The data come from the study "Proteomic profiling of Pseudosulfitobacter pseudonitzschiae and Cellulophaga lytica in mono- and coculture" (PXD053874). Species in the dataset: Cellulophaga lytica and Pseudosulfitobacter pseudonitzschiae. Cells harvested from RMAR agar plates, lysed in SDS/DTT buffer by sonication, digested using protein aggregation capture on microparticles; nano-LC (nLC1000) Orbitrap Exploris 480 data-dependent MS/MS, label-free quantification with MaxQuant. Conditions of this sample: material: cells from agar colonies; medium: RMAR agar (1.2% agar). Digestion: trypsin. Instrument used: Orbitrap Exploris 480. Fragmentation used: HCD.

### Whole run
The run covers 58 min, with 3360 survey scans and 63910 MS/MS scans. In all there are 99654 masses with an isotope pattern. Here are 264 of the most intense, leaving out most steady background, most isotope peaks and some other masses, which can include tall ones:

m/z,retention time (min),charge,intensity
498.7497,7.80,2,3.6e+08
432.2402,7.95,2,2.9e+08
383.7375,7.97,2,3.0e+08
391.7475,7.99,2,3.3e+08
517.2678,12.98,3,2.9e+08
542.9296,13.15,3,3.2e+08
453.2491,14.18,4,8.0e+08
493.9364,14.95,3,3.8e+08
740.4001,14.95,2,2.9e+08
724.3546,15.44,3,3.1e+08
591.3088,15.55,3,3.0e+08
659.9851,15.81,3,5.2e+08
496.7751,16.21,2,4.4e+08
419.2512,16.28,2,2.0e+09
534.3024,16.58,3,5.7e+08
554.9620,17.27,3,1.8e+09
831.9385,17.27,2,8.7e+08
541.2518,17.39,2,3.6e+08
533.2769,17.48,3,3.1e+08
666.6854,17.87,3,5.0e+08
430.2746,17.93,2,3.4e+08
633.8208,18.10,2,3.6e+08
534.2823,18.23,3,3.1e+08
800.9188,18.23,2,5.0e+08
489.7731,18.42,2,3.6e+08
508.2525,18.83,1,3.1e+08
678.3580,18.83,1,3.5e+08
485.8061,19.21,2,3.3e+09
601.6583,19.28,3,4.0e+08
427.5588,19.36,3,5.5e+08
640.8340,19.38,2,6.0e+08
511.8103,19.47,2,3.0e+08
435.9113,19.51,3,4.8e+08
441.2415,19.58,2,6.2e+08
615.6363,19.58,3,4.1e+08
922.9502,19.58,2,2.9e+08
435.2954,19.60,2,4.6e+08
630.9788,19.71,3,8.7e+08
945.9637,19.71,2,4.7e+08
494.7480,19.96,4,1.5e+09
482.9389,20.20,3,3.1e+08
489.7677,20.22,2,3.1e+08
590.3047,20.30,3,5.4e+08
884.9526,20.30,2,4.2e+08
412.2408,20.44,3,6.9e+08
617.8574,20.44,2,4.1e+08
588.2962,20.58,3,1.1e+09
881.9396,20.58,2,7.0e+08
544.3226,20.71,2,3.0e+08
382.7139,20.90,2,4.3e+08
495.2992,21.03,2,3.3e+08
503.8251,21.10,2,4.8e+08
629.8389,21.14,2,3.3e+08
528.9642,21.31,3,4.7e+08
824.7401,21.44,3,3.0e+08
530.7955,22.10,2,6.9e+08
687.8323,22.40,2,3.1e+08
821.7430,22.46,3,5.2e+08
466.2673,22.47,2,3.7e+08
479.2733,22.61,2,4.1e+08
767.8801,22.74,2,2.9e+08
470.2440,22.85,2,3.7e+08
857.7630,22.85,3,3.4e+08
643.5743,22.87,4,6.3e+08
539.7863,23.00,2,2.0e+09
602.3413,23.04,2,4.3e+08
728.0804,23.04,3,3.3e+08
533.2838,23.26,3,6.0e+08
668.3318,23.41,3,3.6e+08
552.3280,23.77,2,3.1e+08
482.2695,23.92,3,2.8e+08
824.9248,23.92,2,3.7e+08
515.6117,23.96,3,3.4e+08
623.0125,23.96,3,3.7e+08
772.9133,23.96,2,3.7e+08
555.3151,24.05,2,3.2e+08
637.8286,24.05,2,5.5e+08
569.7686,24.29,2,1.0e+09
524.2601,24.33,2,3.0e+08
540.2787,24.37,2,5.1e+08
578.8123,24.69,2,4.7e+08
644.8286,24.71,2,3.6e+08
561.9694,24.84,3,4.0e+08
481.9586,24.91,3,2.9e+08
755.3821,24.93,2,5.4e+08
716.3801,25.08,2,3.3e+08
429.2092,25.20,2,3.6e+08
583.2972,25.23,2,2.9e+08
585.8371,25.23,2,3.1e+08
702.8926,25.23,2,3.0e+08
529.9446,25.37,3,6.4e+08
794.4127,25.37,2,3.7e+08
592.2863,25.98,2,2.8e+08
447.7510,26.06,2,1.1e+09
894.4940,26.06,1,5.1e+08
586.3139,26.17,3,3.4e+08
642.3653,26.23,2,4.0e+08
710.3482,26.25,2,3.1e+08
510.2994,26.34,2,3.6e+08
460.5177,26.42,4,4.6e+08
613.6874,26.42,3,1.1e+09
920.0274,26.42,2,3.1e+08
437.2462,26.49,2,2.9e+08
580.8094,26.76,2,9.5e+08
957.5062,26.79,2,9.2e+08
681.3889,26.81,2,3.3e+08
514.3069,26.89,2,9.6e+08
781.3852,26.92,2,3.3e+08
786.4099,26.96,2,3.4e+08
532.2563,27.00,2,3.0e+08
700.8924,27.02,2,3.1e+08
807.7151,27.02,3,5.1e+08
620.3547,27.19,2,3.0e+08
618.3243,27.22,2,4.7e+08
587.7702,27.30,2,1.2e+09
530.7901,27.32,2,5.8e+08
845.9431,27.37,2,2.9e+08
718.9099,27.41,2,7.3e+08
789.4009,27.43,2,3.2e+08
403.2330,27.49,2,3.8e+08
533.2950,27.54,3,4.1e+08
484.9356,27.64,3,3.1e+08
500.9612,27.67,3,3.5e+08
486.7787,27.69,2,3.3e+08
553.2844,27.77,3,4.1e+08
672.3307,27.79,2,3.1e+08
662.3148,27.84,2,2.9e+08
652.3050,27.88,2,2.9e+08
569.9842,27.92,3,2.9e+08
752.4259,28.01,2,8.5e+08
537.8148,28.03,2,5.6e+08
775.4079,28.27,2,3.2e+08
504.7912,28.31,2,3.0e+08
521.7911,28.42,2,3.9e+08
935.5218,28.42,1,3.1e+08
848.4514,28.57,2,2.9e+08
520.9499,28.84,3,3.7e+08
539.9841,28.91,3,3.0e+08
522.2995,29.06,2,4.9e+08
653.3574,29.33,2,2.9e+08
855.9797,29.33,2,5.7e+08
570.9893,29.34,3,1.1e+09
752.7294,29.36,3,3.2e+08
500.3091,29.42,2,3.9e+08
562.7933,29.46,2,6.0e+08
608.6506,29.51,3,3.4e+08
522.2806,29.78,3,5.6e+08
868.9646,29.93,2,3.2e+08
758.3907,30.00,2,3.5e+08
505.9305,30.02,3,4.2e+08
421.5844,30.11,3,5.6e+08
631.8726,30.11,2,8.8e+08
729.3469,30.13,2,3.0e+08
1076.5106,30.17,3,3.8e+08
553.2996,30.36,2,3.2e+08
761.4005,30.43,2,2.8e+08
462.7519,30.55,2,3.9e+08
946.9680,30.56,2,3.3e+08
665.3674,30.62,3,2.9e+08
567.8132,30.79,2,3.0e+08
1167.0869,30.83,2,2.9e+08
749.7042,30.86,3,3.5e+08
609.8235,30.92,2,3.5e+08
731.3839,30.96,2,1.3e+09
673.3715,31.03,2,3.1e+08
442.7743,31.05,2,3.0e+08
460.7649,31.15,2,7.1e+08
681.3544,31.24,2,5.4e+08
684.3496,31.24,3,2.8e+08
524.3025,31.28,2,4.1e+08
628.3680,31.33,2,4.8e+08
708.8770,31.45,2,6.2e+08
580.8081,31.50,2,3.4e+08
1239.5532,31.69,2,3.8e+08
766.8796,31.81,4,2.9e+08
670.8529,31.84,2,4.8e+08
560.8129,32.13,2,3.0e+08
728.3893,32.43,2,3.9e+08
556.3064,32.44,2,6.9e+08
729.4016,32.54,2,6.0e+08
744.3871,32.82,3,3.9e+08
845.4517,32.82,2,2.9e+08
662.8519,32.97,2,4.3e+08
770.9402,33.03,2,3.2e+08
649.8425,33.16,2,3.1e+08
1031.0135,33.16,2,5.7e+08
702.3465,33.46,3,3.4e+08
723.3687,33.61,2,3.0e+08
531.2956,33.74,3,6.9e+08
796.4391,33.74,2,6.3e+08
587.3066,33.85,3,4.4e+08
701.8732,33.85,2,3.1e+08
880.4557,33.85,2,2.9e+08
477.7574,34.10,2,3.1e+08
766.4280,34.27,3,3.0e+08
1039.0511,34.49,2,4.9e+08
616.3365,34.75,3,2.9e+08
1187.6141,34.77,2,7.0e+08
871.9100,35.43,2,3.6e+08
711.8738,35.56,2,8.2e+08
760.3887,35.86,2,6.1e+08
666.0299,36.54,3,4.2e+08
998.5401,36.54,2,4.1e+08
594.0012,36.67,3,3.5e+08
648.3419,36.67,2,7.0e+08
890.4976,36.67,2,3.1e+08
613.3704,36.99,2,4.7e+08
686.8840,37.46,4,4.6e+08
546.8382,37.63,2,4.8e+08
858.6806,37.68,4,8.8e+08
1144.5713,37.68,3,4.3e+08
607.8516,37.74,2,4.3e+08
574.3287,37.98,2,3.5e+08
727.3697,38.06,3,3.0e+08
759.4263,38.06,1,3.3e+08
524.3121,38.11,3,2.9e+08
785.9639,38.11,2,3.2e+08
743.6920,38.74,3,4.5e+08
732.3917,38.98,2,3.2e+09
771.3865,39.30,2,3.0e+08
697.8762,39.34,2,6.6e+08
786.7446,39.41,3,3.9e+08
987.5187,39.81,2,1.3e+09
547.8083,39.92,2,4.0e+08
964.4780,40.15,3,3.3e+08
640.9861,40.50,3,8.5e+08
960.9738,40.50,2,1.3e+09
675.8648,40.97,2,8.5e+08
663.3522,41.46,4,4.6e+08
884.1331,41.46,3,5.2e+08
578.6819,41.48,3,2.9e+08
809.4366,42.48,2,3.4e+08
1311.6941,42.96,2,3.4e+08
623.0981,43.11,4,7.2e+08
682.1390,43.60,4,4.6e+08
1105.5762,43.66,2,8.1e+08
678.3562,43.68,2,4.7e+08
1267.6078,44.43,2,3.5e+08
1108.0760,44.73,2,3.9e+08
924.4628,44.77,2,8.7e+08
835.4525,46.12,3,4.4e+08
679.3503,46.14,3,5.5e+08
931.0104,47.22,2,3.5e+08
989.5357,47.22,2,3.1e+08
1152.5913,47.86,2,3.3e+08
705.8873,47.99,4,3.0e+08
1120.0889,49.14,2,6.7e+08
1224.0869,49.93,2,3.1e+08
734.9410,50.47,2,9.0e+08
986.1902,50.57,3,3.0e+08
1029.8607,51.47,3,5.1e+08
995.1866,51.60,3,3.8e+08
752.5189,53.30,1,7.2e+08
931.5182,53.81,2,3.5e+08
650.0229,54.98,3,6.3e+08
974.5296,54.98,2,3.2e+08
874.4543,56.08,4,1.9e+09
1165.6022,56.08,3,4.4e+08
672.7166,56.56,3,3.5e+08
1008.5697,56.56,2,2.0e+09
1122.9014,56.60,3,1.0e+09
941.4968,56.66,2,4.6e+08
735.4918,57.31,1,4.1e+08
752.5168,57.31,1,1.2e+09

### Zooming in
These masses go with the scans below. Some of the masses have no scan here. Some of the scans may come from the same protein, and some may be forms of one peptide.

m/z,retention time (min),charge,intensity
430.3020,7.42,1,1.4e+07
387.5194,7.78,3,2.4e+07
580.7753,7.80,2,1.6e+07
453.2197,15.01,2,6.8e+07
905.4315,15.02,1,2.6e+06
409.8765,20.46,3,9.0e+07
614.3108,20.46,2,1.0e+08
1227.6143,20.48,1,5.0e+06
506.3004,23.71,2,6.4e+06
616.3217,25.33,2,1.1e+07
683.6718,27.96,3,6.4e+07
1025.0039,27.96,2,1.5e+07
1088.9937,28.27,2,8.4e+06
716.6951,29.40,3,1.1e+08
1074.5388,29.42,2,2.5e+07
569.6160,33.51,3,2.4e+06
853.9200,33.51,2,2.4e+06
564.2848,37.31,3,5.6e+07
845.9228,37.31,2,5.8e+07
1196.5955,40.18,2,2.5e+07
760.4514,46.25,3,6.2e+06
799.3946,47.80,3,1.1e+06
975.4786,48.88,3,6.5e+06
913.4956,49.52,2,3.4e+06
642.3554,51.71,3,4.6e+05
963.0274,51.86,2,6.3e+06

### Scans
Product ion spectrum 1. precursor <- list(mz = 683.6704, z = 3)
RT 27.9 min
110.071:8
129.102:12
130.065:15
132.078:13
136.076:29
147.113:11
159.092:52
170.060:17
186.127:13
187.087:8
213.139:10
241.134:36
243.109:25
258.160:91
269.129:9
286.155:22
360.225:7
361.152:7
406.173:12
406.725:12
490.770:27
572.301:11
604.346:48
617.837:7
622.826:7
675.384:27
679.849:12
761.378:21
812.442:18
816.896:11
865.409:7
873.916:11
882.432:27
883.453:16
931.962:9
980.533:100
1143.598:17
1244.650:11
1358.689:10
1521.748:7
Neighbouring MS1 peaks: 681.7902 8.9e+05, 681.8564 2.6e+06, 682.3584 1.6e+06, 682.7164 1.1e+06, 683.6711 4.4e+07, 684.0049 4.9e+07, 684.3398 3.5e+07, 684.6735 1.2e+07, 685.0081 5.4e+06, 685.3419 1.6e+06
Possible peptides:
1) WVNQYNTYPAHAPFGGVK (almost certain)
Source protein: Aldehyde Dehydrogenase (Celly_1449, F0RIE5)
Identified fragments:
m/z 110.071: imm(H)
m/z 129.102: y1-H2O+
m/z 136.076: imm(Y)
m/z 147.113: y1+
m/z 159.092: imm(W)
m/z 243.109: internal NQ
m/z 258.160: a2+
m/z 286.155: b2+
m/z 360.225: y4+
m/z 406.173: internal NQY
m/z 406.725: y8++
m/z 490.770: y10++
m/z 572.301: y11++
m/z 604.346: y6+
m/z 622.826: y12++
m/z 675.384: y7+
m/z 679.849: y13++
m/z 761.378: y14++
m/z 812.442: y8+
m/z 816.896: y15-NH3++
m/z 882.432: y16++
m/z 931.962: y17++
m/z 980.533: y10+
m/z 1143.598: y11+
m/z 1244.650: y12+
m/z 1358.689: y13+
m/z 1521.748: y14+

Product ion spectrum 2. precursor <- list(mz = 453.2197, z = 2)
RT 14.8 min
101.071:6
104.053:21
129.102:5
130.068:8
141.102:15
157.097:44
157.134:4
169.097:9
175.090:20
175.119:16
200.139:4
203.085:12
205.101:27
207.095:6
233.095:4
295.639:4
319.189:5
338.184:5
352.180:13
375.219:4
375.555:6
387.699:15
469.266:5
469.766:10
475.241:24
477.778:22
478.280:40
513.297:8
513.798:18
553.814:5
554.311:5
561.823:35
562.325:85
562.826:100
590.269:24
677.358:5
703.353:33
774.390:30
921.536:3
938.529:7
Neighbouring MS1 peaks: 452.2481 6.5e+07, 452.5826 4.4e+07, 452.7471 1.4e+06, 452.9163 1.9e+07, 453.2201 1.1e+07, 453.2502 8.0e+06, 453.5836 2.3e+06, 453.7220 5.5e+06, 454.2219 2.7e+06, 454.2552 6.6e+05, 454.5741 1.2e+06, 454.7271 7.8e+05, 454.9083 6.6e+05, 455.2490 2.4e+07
Possible peptides:
1) MALDHYR (almost certain)
Source protein: Aldehyde Dehydrogenase (Celly_1449, F0RIE5)
Identified fragments:
m/z 104.053: imm(M)
m/z 175.090: a2+
m/z 175.119: y1+
m/z 203.085: b2+
m/z 295.639: y4++
m/z 338.184: y2+
m/z 352.180: y5++
m/z 387.699: y6++
m/z 475.241: y3+
m/z 590.269: y4+
m/z 703.353: y5+
m/z 774.390: y6+

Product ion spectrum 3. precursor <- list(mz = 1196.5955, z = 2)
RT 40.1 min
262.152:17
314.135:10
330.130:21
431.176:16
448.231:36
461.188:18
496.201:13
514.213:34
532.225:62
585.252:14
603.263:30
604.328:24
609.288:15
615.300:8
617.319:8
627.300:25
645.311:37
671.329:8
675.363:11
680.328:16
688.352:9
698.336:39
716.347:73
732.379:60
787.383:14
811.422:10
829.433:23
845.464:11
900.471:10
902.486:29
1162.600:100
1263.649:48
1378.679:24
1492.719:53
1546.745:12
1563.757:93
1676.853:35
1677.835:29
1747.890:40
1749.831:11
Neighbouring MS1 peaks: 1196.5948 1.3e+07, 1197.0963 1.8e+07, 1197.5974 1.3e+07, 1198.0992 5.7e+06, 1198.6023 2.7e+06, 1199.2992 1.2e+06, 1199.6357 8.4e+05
Possible peptides:
1) TTEEAIAIANDTPYGLGAGVWSR (almost certain)
Source protein: Aldehyde Dehydrogenase (Celly_1449, F0RIE5)
Identified fragments:
m/z 262.152: y2+
m/z 314.135: b3-H2O+
m/z 330.130: internal EEA
m/z 431.176: internal TEEA
m/z 448.231: y3+
m/z 461.188: b4+
m/z 514.213: b5-H2O+
m/z 532.225: b5+
m/z 617.319: a6+
m/z 627.300: b6-H2O+
m/z 645.311: b6+
m/z 675.363: y6+
m/z 688.352: a7+
m/z 698.336: b7-H2O+
m/z 716.347: b7+
m/z 732.379: y7+
m/z 811.422: b8-H2O+
m/z 829.433: b8+
m/z 845.464: y8+
m/z 900.471: b9+
m/z 902.486: y9+
m/z 1162.600: y11+
m/z 1263.649: y12+
m/z 1378.679: y13+
m/z 1492.719: y14+
m/z 1546.745: y15-NH3+
m/z 1563.757: y15+
m/z 1676.853: y16+
m/z 1747.890: y17+

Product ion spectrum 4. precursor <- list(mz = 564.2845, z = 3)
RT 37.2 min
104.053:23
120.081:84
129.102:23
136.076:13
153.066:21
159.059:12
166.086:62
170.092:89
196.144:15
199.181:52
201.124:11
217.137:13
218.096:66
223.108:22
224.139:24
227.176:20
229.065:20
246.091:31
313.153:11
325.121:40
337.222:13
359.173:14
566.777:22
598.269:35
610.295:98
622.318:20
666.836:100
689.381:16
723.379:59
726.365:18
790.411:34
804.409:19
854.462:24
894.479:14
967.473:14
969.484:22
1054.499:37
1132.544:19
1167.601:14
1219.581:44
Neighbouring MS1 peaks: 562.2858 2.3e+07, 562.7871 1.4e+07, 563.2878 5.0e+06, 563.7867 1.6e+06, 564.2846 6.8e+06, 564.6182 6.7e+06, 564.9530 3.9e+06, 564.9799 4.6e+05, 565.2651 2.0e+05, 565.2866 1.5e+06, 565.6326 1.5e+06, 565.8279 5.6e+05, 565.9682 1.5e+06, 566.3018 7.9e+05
Possible peptides:
1) NMLISYDKKPMGFF (almost certain)
Source protein: Aldehyde Dehydrogenase (Celly_1449, F0RIE5)
Identified fragments:
m/z 104.053: imm(M)
m/z 120.081: imm(F)
m/z 136.076: imm(Y)
m/z 166.086: y1+
m/z 199.181: internal LI-CO
m/z 201.124: internal IS
m/z 218.096: a2+
m/z 227.176: internal LI
m/z 229.065: b2-NH3+
m/z 246.091: b2+
m/z 313.153: y2+
m/z 359.173: b3+
m/z 566.777: y9++
m/z 598.269: y5+
m/z 610.295: y10++
m/z 666.836: y11++
m/z 723.379: y12++
m/z 726.365: y6+
m/z 854.462: y7+
m/z 969.484: y8+
m/z 1132.544: y9+
m/z 1219.581: y10+

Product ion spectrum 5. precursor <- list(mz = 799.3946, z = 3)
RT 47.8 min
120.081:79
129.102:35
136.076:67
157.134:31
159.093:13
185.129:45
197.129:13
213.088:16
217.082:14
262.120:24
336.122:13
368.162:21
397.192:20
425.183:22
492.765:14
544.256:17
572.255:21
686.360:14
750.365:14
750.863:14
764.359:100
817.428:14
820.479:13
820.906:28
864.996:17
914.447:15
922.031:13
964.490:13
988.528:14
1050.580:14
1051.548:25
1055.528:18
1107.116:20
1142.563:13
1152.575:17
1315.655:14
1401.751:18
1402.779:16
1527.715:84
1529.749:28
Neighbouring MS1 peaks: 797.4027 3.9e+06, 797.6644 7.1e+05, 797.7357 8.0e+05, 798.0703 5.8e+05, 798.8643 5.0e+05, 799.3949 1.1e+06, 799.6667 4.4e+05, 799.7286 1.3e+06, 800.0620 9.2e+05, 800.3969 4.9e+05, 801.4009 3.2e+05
Possible peptides:
1) IAFGGFYIPDYTSFTSYYKR (highly likely)
Source protein: Putative outer membrane protein (Celly_0801, F0RCF6)
Identified fragments:
m/z 120.081: imm(F)
m/z 136.076: imm(Y)
m/z 157.134: a2+
m/z 185.129: b2+
m/z 213.088: internal PD
m/z 262.120: internal FGG
m/z 368.162: internal GFY
m/z 425.183: internal GGFY
m/z 764.359: y12++
m/z 817.428: y6+
m/z 820.906: y13++
m/z 964.490: y7+
m/z 1152.575: y9+
m/z 1315.655: y10+
m/z 1527.715: y12+

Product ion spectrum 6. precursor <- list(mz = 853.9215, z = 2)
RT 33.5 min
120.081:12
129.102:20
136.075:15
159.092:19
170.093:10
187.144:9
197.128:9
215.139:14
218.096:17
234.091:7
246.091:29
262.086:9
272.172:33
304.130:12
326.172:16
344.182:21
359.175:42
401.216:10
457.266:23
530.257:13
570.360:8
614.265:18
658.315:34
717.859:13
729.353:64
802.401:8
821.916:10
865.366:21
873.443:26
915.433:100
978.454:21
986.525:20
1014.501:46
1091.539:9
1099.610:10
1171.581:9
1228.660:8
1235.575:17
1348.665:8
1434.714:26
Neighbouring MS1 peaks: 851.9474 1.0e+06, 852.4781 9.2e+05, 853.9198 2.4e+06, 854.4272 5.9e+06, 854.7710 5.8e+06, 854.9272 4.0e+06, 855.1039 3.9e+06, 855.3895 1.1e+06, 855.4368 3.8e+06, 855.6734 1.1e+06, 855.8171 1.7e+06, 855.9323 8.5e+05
Compared with scan 4, this peptide measures about 16.00 Da heavier. Recurring here: scan 4's b2+ and b3+. Moved by the same mass: that scan's y5+ to 614.265, y10+ to 1235.575.
Possible peptides:
1) NMLISYDKKPM[Oxidation]GFF (highly likely)
Source protein: Aldehyde Dehydrogenase (Celly_1449, F0RIE5)
Identified fragments:
m/z 120.081: imm(F)
m/z 136.075: imm(Y)
m/z 218.096: a2+
m/z 246.091: b2+
m/z 359.175: b3+
m/z 614.265: y5+
m/z 821.916: precursor-CH4SO++
m/z 1171.581: y10-CH4SO+
m/z 1235.575: y10+
m/z 1348.665: y11+

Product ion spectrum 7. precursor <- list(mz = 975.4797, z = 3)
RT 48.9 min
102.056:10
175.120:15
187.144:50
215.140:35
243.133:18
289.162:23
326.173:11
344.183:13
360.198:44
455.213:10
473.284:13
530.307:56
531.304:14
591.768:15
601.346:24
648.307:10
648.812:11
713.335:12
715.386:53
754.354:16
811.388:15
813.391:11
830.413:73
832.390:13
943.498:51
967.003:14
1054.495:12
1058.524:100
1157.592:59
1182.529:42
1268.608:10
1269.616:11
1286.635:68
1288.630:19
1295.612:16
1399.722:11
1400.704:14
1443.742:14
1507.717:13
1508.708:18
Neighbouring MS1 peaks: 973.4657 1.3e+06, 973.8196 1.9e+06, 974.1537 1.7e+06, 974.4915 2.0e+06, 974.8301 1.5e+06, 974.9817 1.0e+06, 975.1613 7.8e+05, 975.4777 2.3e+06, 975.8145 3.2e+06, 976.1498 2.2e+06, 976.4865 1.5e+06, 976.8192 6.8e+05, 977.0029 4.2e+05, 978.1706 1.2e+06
Possible peptides:
1) TIGSFSSSTGQEIETIEVDLDNAGLANR (almost certain)
Source protein: Putative outer membrane protein (Celly_0801, F0RCF6)
Identified fragments:
m/z 102.056: imm(E)
m/z 175.120: y1+
m/z 187.144: a2+
m/z 215.140: b2+
m/z 243.133: internal EI
m/z 289.162: y2+
m/z 326.173: internal IET-H2O
m/z 344.183: internal IET
m/z 360.198: y3+
m/z 473.284: y4+
m/z 530.307: y5+
m/z 601.346: y6+
m/z 715.386: y7+
m/z 813.391: y8-NH3+
m/z 830.413: y8+
m/z 943.498: y9+
m/z 1058.524: y10+
m/z 1157.592: y11+
m/z 1182.529: b12+
m/z 1269.616: y12-NH3+
m/z 1286.635: y12+
m/z 1295.612: b13+
m/z 1399.722: y13+

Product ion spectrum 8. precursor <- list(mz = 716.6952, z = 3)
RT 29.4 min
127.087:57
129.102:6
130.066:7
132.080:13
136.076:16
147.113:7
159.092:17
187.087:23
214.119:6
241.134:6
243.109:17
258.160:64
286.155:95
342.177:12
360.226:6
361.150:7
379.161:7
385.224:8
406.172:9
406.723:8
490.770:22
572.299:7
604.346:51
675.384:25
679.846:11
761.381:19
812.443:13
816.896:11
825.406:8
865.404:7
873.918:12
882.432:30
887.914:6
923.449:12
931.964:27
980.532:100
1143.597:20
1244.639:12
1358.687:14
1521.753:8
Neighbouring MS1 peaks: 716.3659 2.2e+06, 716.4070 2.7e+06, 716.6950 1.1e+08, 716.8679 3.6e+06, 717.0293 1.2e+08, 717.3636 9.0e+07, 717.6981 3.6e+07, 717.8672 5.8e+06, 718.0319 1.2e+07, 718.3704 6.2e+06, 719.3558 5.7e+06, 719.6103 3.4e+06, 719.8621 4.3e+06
Relative to scan 1, the neutral mass is about 99.07 Da heavier. The peaks in common include scan 1's y11++, y12+, y13+, y13++, y14+, y14++, y16++ and y17++. Shifted by that mass: that scan's b2+ to 385.224 (b3+ here).
Possible peptides:
1) VWVNQYNTYPAHAPFGGVK (almost certain)
Source protein: Aldehyde Dehydrogenase (Celly_1449, F0RIE5)
Identified fragments:
m/z 129.102: y1-H2O+
m/z 136.076: imm(Y)
m/z 147.113: y1+
m/z 159.092: imm(W)
m/z 214.119: internal VN
m/z 243.109: internal NQ
m/z 258.160: a2+
m/z 286.155: b2+
m/z 342.177: internal VNQ
m/z 360.226: y4+
m/z 361.150: internal YNT-H2O
m/z 379.161: internal YNT
m/z 385.224: b3+
m/z 406.172: internal NQY
m/z 406.723: y8++
m/z 490.770: y10++
m/z 572.299: y11++
m/z 604.346: y6+
m/z 675.384: y7+
m/z 679.846: y13++
m/z 761.381: y14++
m/z 812.443: y8+
m/z 816.896: y15-NH3++
m/z 825.406: y15++
m/z 873.918: y16-NH3++
m/z 882.432: y16++
m/z 923.449: b16++
m/z 931.964: y17++
m/z 980.532: y10+
m/z 1143.597: y11+
m/z 1244.639: y12+
m/z 1358.687: y13+
m/z 1521.753: y14+

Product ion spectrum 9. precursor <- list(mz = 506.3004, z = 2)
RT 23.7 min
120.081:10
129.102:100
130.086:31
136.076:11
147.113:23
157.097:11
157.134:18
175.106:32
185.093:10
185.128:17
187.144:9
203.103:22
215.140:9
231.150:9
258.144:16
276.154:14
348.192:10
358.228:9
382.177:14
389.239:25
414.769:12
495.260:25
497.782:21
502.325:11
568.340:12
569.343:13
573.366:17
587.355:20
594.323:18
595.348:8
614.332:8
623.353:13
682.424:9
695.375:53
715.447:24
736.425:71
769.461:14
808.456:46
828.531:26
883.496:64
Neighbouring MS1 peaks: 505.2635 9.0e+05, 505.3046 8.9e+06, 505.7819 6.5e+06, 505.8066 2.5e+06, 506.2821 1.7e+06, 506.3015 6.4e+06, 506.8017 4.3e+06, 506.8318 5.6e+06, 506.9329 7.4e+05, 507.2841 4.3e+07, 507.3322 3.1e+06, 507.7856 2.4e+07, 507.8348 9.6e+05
Possible peptides:
1) KFYAILEK (almost certain)
Source protein: Uncharacterized protein (Celly_1528, F0R9M0)
Identified fragments:
m/z 120.081: imm(F)
m/z 129.102: y1-H2O+
m/z 130.086: y1-NH3+
m/z 136.076: imm(Y)
m/z 147.113: y1+
m/z 258.144: y2-H2O+
m/z 276.154: y2+
m/z 348.192: internal YAI
m/z 382.177: internal FYA
m/z 389.239: y3+
m/z 497.782: precursor-NH3++
m/z 502.325: y4+
m/z 573.366: y5+
m/z 623.353: b5+
m/z 736.425: b6+
m/z 883.496: y7+
Apparently also in the isolation window: TTITVNSFK (2+), giving b2+ 203.103, y4+ 495.260, y5+ 594.323, y6+ 695.375, y7+ 808.456

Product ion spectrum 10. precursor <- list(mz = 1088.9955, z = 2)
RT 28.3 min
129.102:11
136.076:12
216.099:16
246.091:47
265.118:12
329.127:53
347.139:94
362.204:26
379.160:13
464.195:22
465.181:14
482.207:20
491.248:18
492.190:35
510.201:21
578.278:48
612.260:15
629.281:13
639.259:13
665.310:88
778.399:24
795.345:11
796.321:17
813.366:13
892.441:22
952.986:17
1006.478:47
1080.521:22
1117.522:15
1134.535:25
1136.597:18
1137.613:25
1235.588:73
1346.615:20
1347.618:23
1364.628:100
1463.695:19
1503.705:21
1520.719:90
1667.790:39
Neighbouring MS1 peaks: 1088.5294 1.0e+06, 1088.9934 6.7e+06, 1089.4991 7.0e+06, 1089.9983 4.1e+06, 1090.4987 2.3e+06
Possible peptides:
1) MNTYFGVETQNNLSSENTK (almost certain)
Source protein: Putative outer membrane protein (Celly_0801, F0RCF6)
Identified fragments:
m/z 129.102: y1-H2O+
m/z 136.076: imm(Y)
m/z 216.099: internal NT
m/z 246.091: b2+
m/z 265.118: internal TY
m/z 329.127: b3-H2O+
m/z 347.139: b3+
m/z 362.204: y3+
m/z 379.160: internal NTY
m/z 482.207: a4+
m/z 491.248: y4+
m/z 492.190: b4-H2O+
m/z 510.201: b4+
m/z 578.278: y5+
m/z 639.259: b5-H2O+
m/z 665.310: y6+
m/z 778.399: y7+
m/z 795.345: b7-H2O+
m/z 813.366: b7+
m/z 892.441: y8+
m/z 1006.478: y9+
m/z 1117.522: y10-NH3+
m/z 1134.535: y10+
m/z 1235.588: y11+
m/z 1346.615: y12-H2O+
m/z 1347.618: y12-H2O+ M+1
m/z 1364.628: y12+
m/z 1463.695: y13+
m/z 1503.705: y14-NH3+
m/z 1520.719: y14+
m/z 1667.790: y15+

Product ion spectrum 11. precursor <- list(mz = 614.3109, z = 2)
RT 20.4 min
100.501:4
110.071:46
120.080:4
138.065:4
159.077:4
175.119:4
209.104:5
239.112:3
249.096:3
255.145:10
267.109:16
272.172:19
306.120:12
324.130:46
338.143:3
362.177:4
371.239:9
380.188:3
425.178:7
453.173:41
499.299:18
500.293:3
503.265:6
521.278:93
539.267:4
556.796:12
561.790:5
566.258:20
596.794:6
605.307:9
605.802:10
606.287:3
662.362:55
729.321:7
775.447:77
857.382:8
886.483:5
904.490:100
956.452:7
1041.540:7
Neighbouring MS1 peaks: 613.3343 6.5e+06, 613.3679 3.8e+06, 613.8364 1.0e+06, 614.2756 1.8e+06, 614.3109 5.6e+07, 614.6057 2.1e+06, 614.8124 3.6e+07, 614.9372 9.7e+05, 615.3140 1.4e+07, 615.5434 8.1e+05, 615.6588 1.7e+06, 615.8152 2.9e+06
Possible peptides:
1) DAHELYQVPR (almost certain)
Source protein: Aldehyde Dehydrogenase (Celly_1449, F0RIE5)
Identified fragments:
m/z 110.071: imm(H)
m/z 159.077: a2+
m/z 175.119: y1+
m/z 209.104: internal AH
m/z 239.112: internal HE-CO
m/z 249.096: internal HE-H2O
m/z 255.145: y2-NH3+
m/z 267.109: internal HE
m/z 272.172: y2+
m/z 306.120: b3-H2O+
m/z 324.130: b3+
m/z 338.143: internal AHE
m/z 371.239: y3+
m/z 425.178: a4+
m/z 453.173: b4+
m/z 499.299: y4+
m/z 521.278: y8++
m/z 556.796: y9++
m/z 566.258: b5+
m/z 605.307: precursor-H2O++
m/z 605.802: precursor-NH3++
m/z 662.362: y5+
m/z 729.321: b6+
m/z 775.447: y6+
m/z 857.382: b7+
m/z 886.483: y7-H2O+
m/z 904.490: y7+
m/z 956.452: b8+
m/z 1041.540: y8+

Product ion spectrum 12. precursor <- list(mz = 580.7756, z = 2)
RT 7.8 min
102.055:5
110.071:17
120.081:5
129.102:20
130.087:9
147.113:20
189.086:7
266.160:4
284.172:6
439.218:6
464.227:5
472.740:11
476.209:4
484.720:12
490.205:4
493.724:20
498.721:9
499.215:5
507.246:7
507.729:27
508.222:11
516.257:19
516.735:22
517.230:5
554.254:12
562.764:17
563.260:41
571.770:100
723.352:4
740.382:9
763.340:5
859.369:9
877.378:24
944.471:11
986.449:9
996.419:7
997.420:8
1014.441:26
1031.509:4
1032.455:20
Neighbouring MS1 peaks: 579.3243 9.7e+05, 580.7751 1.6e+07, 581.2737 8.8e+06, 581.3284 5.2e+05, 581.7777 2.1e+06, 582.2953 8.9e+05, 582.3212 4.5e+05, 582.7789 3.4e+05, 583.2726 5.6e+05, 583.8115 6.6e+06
Possible peptides:
1) ESGFGRENHK (almost certain)
Source protein: Aldehyde Dehydrogenase (Celly_1449, F0RIE5)
Identified fragments:
m/z 102.055: a1+
m/z 110.071: imm(H)
m/z 120.081: imm(F)
m/z 129.102: y1-H2O+
m/z 130.087: y1-NH3+
m/z 147.113: y1+
m/z 189.086: a2+
m/z 266.160: y2-H2O+
m/z 284.172: y2+
m/z 464.227: y8-NH3++
m/z 472.740: y8++
m/z 498.721: b9-H2O++
m/z 499.215: b9-NH3++
m/z 507.246: y9-H2O++
m/z 507.729: b9++
m/z 516.257: y9++
m/z 571.770: precursor-H2O++
m/z 723.352: y6-NH3+
m/z 740.382: y6+
m/z 763.340: b7+
m/z 859.369: b8-H2O+
m/z 877.378: b8+
m/z 944.471: y8+
m/z 986.449: a9+
m/z 997.420: b9-NH3+
m/z 1014.441: b9+
m/z 1031.509: y9+

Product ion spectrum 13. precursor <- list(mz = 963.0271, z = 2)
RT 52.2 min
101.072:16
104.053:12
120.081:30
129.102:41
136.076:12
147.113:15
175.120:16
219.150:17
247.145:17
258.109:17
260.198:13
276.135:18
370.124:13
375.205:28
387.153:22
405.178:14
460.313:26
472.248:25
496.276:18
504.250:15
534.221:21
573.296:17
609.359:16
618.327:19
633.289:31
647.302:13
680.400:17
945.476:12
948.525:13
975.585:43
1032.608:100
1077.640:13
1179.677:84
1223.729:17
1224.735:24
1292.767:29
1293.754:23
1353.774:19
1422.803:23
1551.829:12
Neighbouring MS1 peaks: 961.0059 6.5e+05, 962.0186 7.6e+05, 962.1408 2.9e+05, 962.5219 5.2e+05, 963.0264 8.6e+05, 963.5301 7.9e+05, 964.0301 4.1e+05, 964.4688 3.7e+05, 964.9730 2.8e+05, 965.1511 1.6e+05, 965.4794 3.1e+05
Possible peptides:
1) VFQEEIFGPVVALTTFK (almost certain)
Source protein: Aldehyde Dehydrogenase (Celly_1449, F0RIE5)
Identified fragments:
m/z 101.072: imm(Q)
m/z 120.081: imm(F)
m/z 129.102: y1-H2O+
m/z 147.113: y1+
m/z 219.150: a2+
m/z 247.145: b2+
m/z 258.109: internal QE
m/z 276.135: internal FQ
m/z 375.205: b3+
m/z 387.153: internal QEE
m/z 405.178: internal FQE
m/z 496.276: y4+
m/z 504.250: b4+
m/z 534.221: internal FQEE
m/z 609.359: y5+
m/z 633.289: b5+
m/z 680.400: y6+
m/z 975.585: y9+
m/z 1032.608: y10+
m/z 1179.677: y11+
m/z 1292.767: y12+

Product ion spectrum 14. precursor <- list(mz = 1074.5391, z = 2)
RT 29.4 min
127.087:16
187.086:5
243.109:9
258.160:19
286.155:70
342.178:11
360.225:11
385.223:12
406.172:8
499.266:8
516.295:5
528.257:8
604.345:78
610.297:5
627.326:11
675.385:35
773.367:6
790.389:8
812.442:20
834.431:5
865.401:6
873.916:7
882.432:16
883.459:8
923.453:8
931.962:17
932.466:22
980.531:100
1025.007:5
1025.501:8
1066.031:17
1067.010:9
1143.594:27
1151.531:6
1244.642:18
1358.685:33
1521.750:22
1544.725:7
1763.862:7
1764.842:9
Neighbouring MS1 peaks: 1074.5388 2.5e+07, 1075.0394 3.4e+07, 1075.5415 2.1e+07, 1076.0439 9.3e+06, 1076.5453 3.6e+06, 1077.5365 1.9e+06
Same neutral mass as scan 8, at another charge and at about the same time. The peaks in common include that scan's y8+, y10+, y11+, y12+, y13+, y14+, y16++ and y17++.
Possible peptides:
1) VWVNQYNTYPAHAPFGGVK (almost certain)
Source protein: Aldehyde Dehydrogenase (Celly_1449, F0RIE5)
Identified fragments:
m/z 243.109: internal NQ
m/z 258.160: a2+
m/z 286.155: b2+
m/z 342.178: internal VNQ
m/z 360.225: y4+
m/z 385.223: b3+
m/z 406.172: internal NQY
m/z 499.266: b4+
m/z 528.257: internal WVNQ
m/z 604.345: y6+
m/z 610.297: b5-NH3+
m/z 627.326: b5+
m/z 675.385: y7+
m/z 773.367: b6-NH3+
m/z 790.389: b6+
m/z 812.442: y8+
m/z 873.916: y16-NH3++
m/z 882.432: y16++
m/z 931.962: y17++
m/z 932.466: y17++ M+1
m/z 980.531: y10+
m/z 1025.007: y18++
m/z 1025.501: y18++ M+1
m/z 1066.031: precursor-NH3++
m/z 1143.594: y11+
m/z 1244.642: y12+
m/z 1358.685: y13+
m/z 1521.750: y14+
m/z 1544.725: b13+
m/z 1763.862: y16+

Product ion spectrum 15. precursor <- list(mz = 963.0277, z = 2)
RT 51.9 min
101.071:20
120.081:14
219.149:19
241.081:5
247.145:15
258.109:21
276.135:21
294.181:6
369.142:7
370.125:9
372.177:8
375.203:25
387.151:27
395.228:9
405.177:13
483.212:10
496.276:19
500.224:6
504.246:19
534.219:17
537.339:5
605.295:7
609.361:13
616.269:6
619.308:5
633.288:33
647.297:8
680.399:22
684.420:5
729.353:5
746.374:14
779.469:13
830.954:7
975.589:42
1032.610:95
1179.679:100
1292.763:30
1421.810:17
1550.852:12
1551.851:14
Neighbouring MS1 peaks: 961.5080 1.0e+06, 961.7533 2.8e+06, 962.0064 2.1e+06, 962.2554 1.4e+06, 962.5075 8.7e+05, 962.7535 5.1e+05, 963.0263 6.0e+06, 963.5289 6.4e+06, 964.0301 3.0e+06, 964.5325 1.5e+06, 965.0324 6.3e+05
The same precursor as scan 13 and at about the same time. Recurring here: that scan's b5+, y4+, y5+, y6+, y9+, y10+, y11+ and y12+.
Possible peptides:
1) VFQEEIFGPVVALTTFK (almost certain)
Source protein: Aldehyde Dehydrogenase (Celly_1449, F0RIE5)
Identified fragments:
m/z 101.071: imm(Q)
m/z 120.081: imm(F)
m/z 219.149: a2+
m/z 247.145: b2+
m/z 258.109: internal QE
m/z 276.135: internal FQ
m/z 294.181: y2+
m/z 369.142: internal QEE-H2O
m/z 372.177: internal EEI
m/z 375.203: b3+
m/z 387.151: internal QEE
m/z 395.228: y3+
m/z 405.177: internal FQE
m/z 496.276: y4+
m/z 504.246: b4+
m/z 534.219: internal FQEE
m/z 605.295: a5+
m/z 609.361: y5+
m/z 616.269: b5-NH3+
m/z 633.288: b5+
m/z 680.399: y6+
m/z 729.353: b6-NH3+
m/z 746.374: b6+
m/z 779.469: y7+
m/z 830.954: y15-H2O++
m/z 975.589: y9+
m/z 1032.610: y10+
m/z 1179.679: y11+
m/z 1292.763: y12+
m/z 1421.810: y13+
m/z 1550.852: y14+
m/z 1551.851: y14+ M+1

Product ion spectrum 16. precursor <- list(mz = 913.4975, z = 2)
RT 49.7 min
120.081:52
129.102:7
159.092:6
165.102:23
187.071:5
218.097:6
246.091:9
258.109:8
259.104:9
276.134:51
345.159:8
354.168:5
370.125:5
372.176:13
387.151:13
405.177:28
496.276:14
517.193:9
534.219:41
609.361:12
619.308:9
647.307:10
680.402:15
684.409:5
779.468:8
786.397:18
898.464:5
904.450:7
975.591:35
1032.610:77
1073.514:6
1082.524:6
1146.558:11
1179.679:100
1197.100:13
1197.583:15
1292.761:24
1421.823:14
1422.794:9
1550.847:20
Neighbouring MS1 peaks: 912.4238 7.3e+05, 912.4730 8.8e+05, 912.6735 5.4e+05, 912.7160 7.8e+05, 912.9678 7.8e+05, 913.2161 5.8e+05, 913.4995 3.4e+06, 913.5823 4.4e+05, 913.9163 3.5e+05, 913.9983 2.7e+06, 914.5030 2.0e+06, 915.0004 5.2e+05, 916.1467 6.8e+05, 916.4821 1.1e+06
Compared with scan 13, this peptide measures about 99.06 Da lighter. Recurring here: that scan's y4+, y5+, y6+, y9+, y10+, y11+ and y12+. Shifted by that mass: that scan's b5+ to 534.219 (b4+ here).
Possible peptides:
1) FQEEIFGPVVALTTFK (almost certain)
Source protein: Aldehyde Dehydrogenase (Celly_1449, F0RIE5)
Identified fragments:
m/z 120.081: imm(F)
m/z 129.102: y1-H2O+
m/z 258.109: internal QE
m/z 259.104: b2-NH3+
m/z 276.134: b2+
m/z 354.168: internal EEI-H2O
m/z 372.176: internal EEI
m/z 387.151: internal QEE
m/z 405.177: b3+
m/z 496.276: y4+
m/z 517.193: b4-NH3+
m/z 534.219: b4+
m/z 609.361: y5+
m/z 619.308: a5+
m/z 647.307: b5+
m/z 680.402: y6+
m/z 779.468: y7+
m/z 975.591: y9+
m/z 1032.610: y10+
m/z 1179.679: y11+
m/z 1292.761: y12+
m/z 1421.823: y13+
m/z 1550.847: y14+

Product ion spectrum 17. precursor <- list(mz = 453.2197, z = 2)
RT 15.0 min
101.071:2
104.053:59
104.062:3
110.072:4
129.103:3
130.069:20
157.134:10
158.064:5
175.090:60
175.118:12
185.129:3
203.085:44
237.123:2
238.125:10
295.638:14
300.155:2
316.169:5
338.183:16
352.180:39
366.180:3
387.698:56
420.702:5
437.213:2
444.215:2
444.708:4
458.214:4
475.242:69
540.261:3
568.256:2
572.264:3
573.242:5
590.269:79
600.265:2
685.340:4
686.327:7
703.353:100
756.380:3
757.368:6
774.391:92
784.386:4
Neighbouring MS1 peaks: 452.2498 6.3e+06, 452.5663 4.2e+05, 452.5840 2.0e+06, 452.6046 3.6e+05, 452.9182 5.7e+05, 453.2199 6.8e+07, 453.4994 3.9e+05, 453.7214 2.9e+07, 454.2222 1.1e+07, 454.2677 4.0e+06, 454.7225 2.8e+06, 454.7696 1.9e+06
The same precursor as scan 2 and at about the same time. Recurring here: that scan's y2+, y3+, y4+, y4++, y5+, y5++, y6+ and y6++.
Possible peptides:
1) MALDHYR (almost certain)
Source protein: Aldehyde Dehydrogenase (Celly_1449, F0RIE5)
Identified fragments:
m/z 104.053: imm(M)
m/z 110.072: imm(H)
m/z 157.134: internal AL-CO
m/z 175.090: a2+
m/z 175.118: y1+
m/z 185.129: internal AL
m/z 203.085: b2+
m/z 295.638: y4++
m/z 300.155: internal ALD
m/z 316.169: b3+
m/z 338.183: y2+
m/z 352.180: y5++
m/z 366.180: internal LDH
m/z 387.698: y6++
m/z 437.213: internal ALDH
m/z 444.215: precursor-H2O++
m/z 444.708: precursor-NH3++
m/z 458.214: y3-NH3+
m/z 475.242: y3+
m/z 540.261: a5+
m/z 568.256: b5+
m/z 572.264: y4-H2O+
m/z 573.242: y4-NH3+
m/z 590.269: y4+
m/z 685.340: y5-H2O+
m/z 686.327: y5-NH3+
m/z 703.353: y5+
m/z 756.380: y6-H2O+
m/z 757.368: y6-NH3+
m/z 774.391: y6+

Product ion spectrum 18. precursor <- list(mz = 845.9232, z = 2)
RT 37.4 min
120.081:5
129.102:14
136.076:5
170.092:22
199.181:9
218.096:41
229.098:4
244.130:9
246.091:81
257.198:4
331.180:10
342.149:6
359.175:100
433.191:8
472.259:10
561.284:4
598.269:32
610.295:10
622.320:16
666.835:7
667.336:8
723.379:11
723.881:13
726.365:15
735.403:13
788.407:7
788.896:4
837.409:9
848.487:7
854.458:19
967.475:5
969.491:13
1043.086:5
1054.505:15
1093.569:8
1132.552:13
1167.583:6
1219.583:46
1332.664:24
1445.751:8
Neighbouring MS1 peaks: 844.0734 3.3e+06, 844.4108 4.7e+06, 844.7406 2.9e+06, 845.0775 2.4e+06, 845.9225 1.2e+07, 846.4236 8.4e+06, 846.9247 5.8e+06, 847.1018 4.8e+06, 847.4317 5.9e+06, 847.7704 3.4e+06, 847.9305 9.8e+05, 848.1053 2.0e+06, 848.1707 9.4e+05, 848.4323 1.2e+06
The same neutral mass as scan 4, at another charge and at about the same time. Recurring here: that scan's y6+, y7+, y8+, y9+, y10+, y10++, y11++ and y12++.
Possible peptides:
1) NMLISYDKKPMGFF (almost certain)
Source protein: Aldehyde Dehydrogenase (Celly_1449, F0RIE5)
Identified fragments:
m/z 120.081: imm(F)
m/z 136.076: imm(Y)
m/z 218.096: a2+
m/z 244.130: internal DK
m/z 246.091: b2+
m/z 257.198: internal KK
m/z 331.180: a3+
m/z 342.149: b3-NH3+
m/z 359.175: b3+
m/z 433.191: internal PMGF
m/z 472.259: b4+
m/z 598.269: y5+
m/z 610.295: y10++
m/z 666.835: y11++
m/z 667.336: y11++ M+1
m/z 723.379: y12++
m/z 723.881: y12++ M+1
m/z 726.365: y6+
m/z 788.896: y13++
m/z 837.409: precursor-NH3++
m/z 854.458: y7+
m/z 969.491: y8+
m/z 1093.569: b9+
m/z 1132.552: y9+
m/z 1219.583: y10+
m/z 1332.664: y11+
m/z 1445.751: y12+

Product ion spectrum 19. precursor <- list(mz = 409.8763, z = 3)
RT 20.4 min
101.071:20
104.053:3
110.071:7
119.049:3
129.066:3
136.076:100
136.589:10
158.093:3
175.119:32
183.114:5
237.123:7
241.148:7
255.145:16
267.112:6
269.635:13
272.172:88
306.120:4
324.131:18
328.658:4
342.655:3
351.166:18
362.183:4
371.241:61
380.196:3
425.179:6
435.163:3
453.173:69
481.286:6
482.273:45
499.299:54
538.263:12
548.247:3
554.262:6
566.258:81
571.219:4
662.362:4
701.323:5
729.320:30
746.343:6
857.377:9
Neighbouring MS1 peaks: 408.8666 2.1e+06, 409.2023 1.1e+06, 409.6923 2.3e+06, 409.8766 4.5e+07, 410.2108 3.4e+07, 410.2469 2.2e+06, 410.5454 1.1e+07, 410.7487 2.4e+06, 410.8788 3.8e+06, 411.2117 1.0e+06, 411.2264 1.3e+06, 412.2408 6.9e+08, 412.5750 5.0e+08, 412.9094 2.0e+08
The same neutral mass as scan 11, at another charge and at about the same time. Shared peaks include scan 11's b5+, b6+, b7+, y1+, y2+, y3+, y4+ and y5+.
Possible peptides:
1) DAHELYQVPR (almost certain)
Source protein: Aldehyde Dehydrogenase (Celly_1449, F0RIE5)
Identified fragments:
m/z 101.071: imm(Q)
m/z 110.071: imm(H)
m/z 136.076: imm(Y)
m/z 136.589: y2++
m/z 158.093: y1-NH3+
m/z 175.119: y1+
m/z 255.145: y2-NH3+
m/z 272.172: y2+
m/z 306.120: b3-H2O+
m/z 324.131: b3+
m/z 362.183: internal HEL-H2O
m/z 371.241: y3+
m/z 380.196: internal HEL
m/z 425.179: a4+
m/z 435.163: b4-H2O+
m/z 453.173: b4+
m/z 481.286: y4-H2O+
m/z 482.273: y4-NH3+
m/z 499.299: y4+
m/z 538.263: a5+
m/z 548.247: b5-H2O+
m/z 566.258: b5+
m/z 662.362: y5+
m/z 701.323: a6+
m/z 729.320: b6+
m/z 857.377: b7+

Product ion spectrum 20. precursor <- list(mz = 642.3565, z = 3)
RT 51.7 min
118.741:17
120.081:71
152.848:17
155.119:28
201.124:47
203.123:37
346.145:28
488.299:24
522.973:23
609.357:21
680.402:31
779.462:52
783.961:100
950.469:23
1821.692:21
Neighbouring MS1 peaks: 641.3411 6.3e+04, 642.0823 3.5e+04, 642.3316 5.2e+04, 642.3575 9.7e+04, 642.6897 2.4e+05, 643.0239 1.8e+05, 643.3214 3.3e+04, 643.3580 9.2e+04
The same neutral mass as scan 15, at another charge and at about the same time. The peaks in common include scan 15's y5+, y6+ and y7+.
Possible peptides:
1) VFQEEIFGPVVALTTFK (highly likely)
Source protein: Aldehyde Dehydrogenase (Celly_1449, F0RIE5)
Identified fragments:
m/z 120.081: imm(F)
m/z 488.299: y9++
m/z 609.357: y5+
m/z 680.402: y6+
m/z 779.462: y7+
m/z 950.469: b8+

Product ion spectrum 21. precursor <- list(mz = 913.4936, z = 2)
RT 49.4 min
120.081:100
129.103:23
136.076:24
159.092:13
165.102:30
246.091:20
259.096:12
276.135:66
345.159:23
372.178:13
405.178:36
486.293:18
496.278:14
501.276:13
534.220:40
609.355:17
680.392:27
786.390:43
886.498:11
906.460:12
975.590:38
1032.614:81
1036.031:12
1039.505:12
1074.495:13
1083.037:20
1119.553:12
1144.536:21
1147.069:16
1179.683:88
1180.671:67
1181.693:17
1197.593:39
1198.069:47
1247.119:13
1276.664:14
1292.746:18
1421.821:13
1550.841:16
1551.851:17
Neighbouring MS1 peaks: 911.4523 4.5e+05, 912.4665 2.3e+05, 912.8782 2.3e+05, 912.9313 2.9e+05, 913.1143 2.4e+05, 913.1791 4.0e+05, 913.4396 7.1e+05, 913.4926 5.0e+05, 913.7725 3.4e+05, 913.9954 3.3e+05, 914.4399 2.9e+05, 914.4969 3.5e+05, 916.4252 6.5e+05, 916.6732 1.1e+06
The same precursor as scan 16 and at about the same time. Shared peaks include scan 16's y5+, y6+, y9+, y10+, y11+, y12+, y13+ and y14+.
Possible peptides:
1) FQEEIFGPVVALTTFK (almost certain)
Source protein: Aldehyde Dehydrogenase (Celly_1449, F0RIE5)
Identified fragments:
m/z 120.081: imm(F)
m/z 129.103: y1-H2O+
m/z 259.096: internal EE
m/z 276.135: b2+
m/z 372.178: internal EEI
m/z 405.178: b3+
m/z 496.278: y4+
m/z 534.220: b4+
m/z 609.355: y5+
m/z 680.392: y6+
m/z 975.590: y9+
m/z 1032.614: y10+
m/z 1179.683: y11+
m/z 1292.746: y12+
m/z 1421.821: y13+
m/z 1550.841: y14+
m/z 1551.851: y14+ M+1

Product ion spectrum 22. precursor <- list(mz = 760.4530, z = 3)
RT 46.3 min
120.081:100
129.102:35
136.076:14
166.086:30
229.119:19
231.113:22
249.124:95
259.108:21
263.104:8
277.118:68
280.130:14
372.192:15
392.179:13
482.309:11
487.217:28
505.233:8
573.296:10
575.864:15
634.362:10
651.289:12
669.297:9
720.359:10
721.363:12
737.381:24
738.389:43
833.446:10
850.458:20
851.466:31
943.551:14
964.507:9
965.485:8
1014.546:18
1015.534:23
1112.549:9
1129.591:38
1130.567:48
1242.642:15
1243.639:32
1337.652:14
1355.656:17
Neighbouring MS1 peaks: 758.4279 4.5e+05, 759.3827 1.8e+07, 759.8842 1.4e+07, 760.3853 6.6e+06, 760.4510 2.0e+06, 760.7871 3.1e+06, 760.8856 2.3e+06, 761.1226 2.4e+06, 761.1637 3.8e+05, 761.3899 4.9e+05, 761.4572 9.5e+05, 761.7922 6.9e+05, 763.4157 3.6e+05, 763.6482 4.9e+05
Possible peptides: unidentified

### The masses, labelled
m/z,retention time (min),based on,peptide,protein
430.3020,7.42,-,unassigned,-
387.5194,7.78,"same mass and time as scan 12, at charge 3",ESGFGRENHK,Aldehyde Dehydrogenase (F0RIE5)
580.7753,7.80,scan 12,ESGFGRENHK,Aldehyde Dehydrogenase (F0RIE5)
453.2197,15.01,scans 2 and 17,MALDHYR,Aldehyde Dehydrogenase (F0RIE5)
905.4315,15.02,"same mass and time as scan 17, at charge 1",MALDHYR,Aldehyde Dehydrogenase (F0RIE5)
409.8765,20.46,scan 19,DAHELYQVPR,Aldehyde Dehydrogenase (F0RIE5)
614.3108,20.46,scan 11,DAHELYQVPR,Aldehyde Dehydrogenase (F0RIE5)
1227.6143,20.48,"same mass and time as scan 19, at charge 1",DAHELYQVPR,Aldehyde Dehydrogenase (F0RIE5)
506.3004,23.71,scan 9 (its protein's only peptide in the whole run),KFYAILEK,Uncharacterized protein (F0R9M0) (rests on one peptide)
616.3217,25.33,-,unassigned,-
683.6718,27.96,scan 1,WVNQYNTYPAHAPFGGVK,Aldehyde Dehydrogenase (F0RIE5)
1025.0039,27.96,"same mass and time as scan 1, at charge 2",WVNQYNTYPAHAPFGGVK,Aldehyde Dehydrogenase (F0RIE5)
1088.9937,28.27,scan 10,MNTYFGVETQNNLSSENTK,Putative outer membrane protein (F0RCF6)
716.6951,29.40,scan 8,VWVNQYNTYPAHAPFGGVK,Aldehyde Dehydrogenase (F0RIE5)
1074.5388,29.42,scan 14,VWVNQYNTYPAHAPFGGVK,Aldehyde Dehydrogenase (F0RIE5)
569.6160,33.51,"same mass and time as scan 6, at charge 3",NMLISYDKKPM[Oxidation]GFF,Aldehyde Dehydrogenase (F0RIE5)
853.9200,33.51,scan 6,NMLISYDKKPM[Oxidation]GFF,Aldehyde Dehydrogenase (F0RIE5)
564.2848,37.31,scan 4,NMLISYDKKPMGFF,Aldehyde Dehydrogenase (F0RIE5)
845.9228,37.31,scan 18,NMLISYDKKPMGFF,Aldehyde Dehydrogenase (F0RIE5)
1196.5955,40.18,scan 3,TTEEAIAIANDTPYGLGAGVWSR,Aldehyde Dehydrogenase (F0RIE5)
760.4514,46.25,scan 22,unassigned,-
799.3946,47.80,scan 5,IAFGGFYIPDYTSFTSYYKR,Putative outer membrane protein (F0RCF6)
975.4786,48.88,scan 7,TIGSFSSSTGQEIETIEVDLDNAGLANR,Putative outer membrane protein (F0RCF6)
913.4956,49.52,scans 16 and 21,FQEEIFGPVVALTTFK,Aldehyde Dehydrogenase (F0RIE5)
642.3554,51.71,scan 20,VFQEEIFGPVVALTTFK,Aldehyde Dehydrogenase (F0RIE5)
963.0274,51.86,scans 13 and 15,VFQEEIFGPVVALTTFK,Aldehyde Dehydrogenase (F0RIE5)

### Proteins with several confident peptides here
- Scans 1, 2, 3, 4, 6, 8, 11, 12, 13, 14, 15, 16, 17, 18, 19, 20 and 21: 9 peptides of Aldehyde Dehydrogenase (Celly_1449, F0RIE5). These scans cover residues 392-441, 448-483 and 487-500 of its 500 residues.
- Scans 5, 7 and 10: 3 peptides of Putative outer membrane protein (Celly_0801, F0RCF6). These scans cover residues 223-269 and 321-340 of its 425 residues.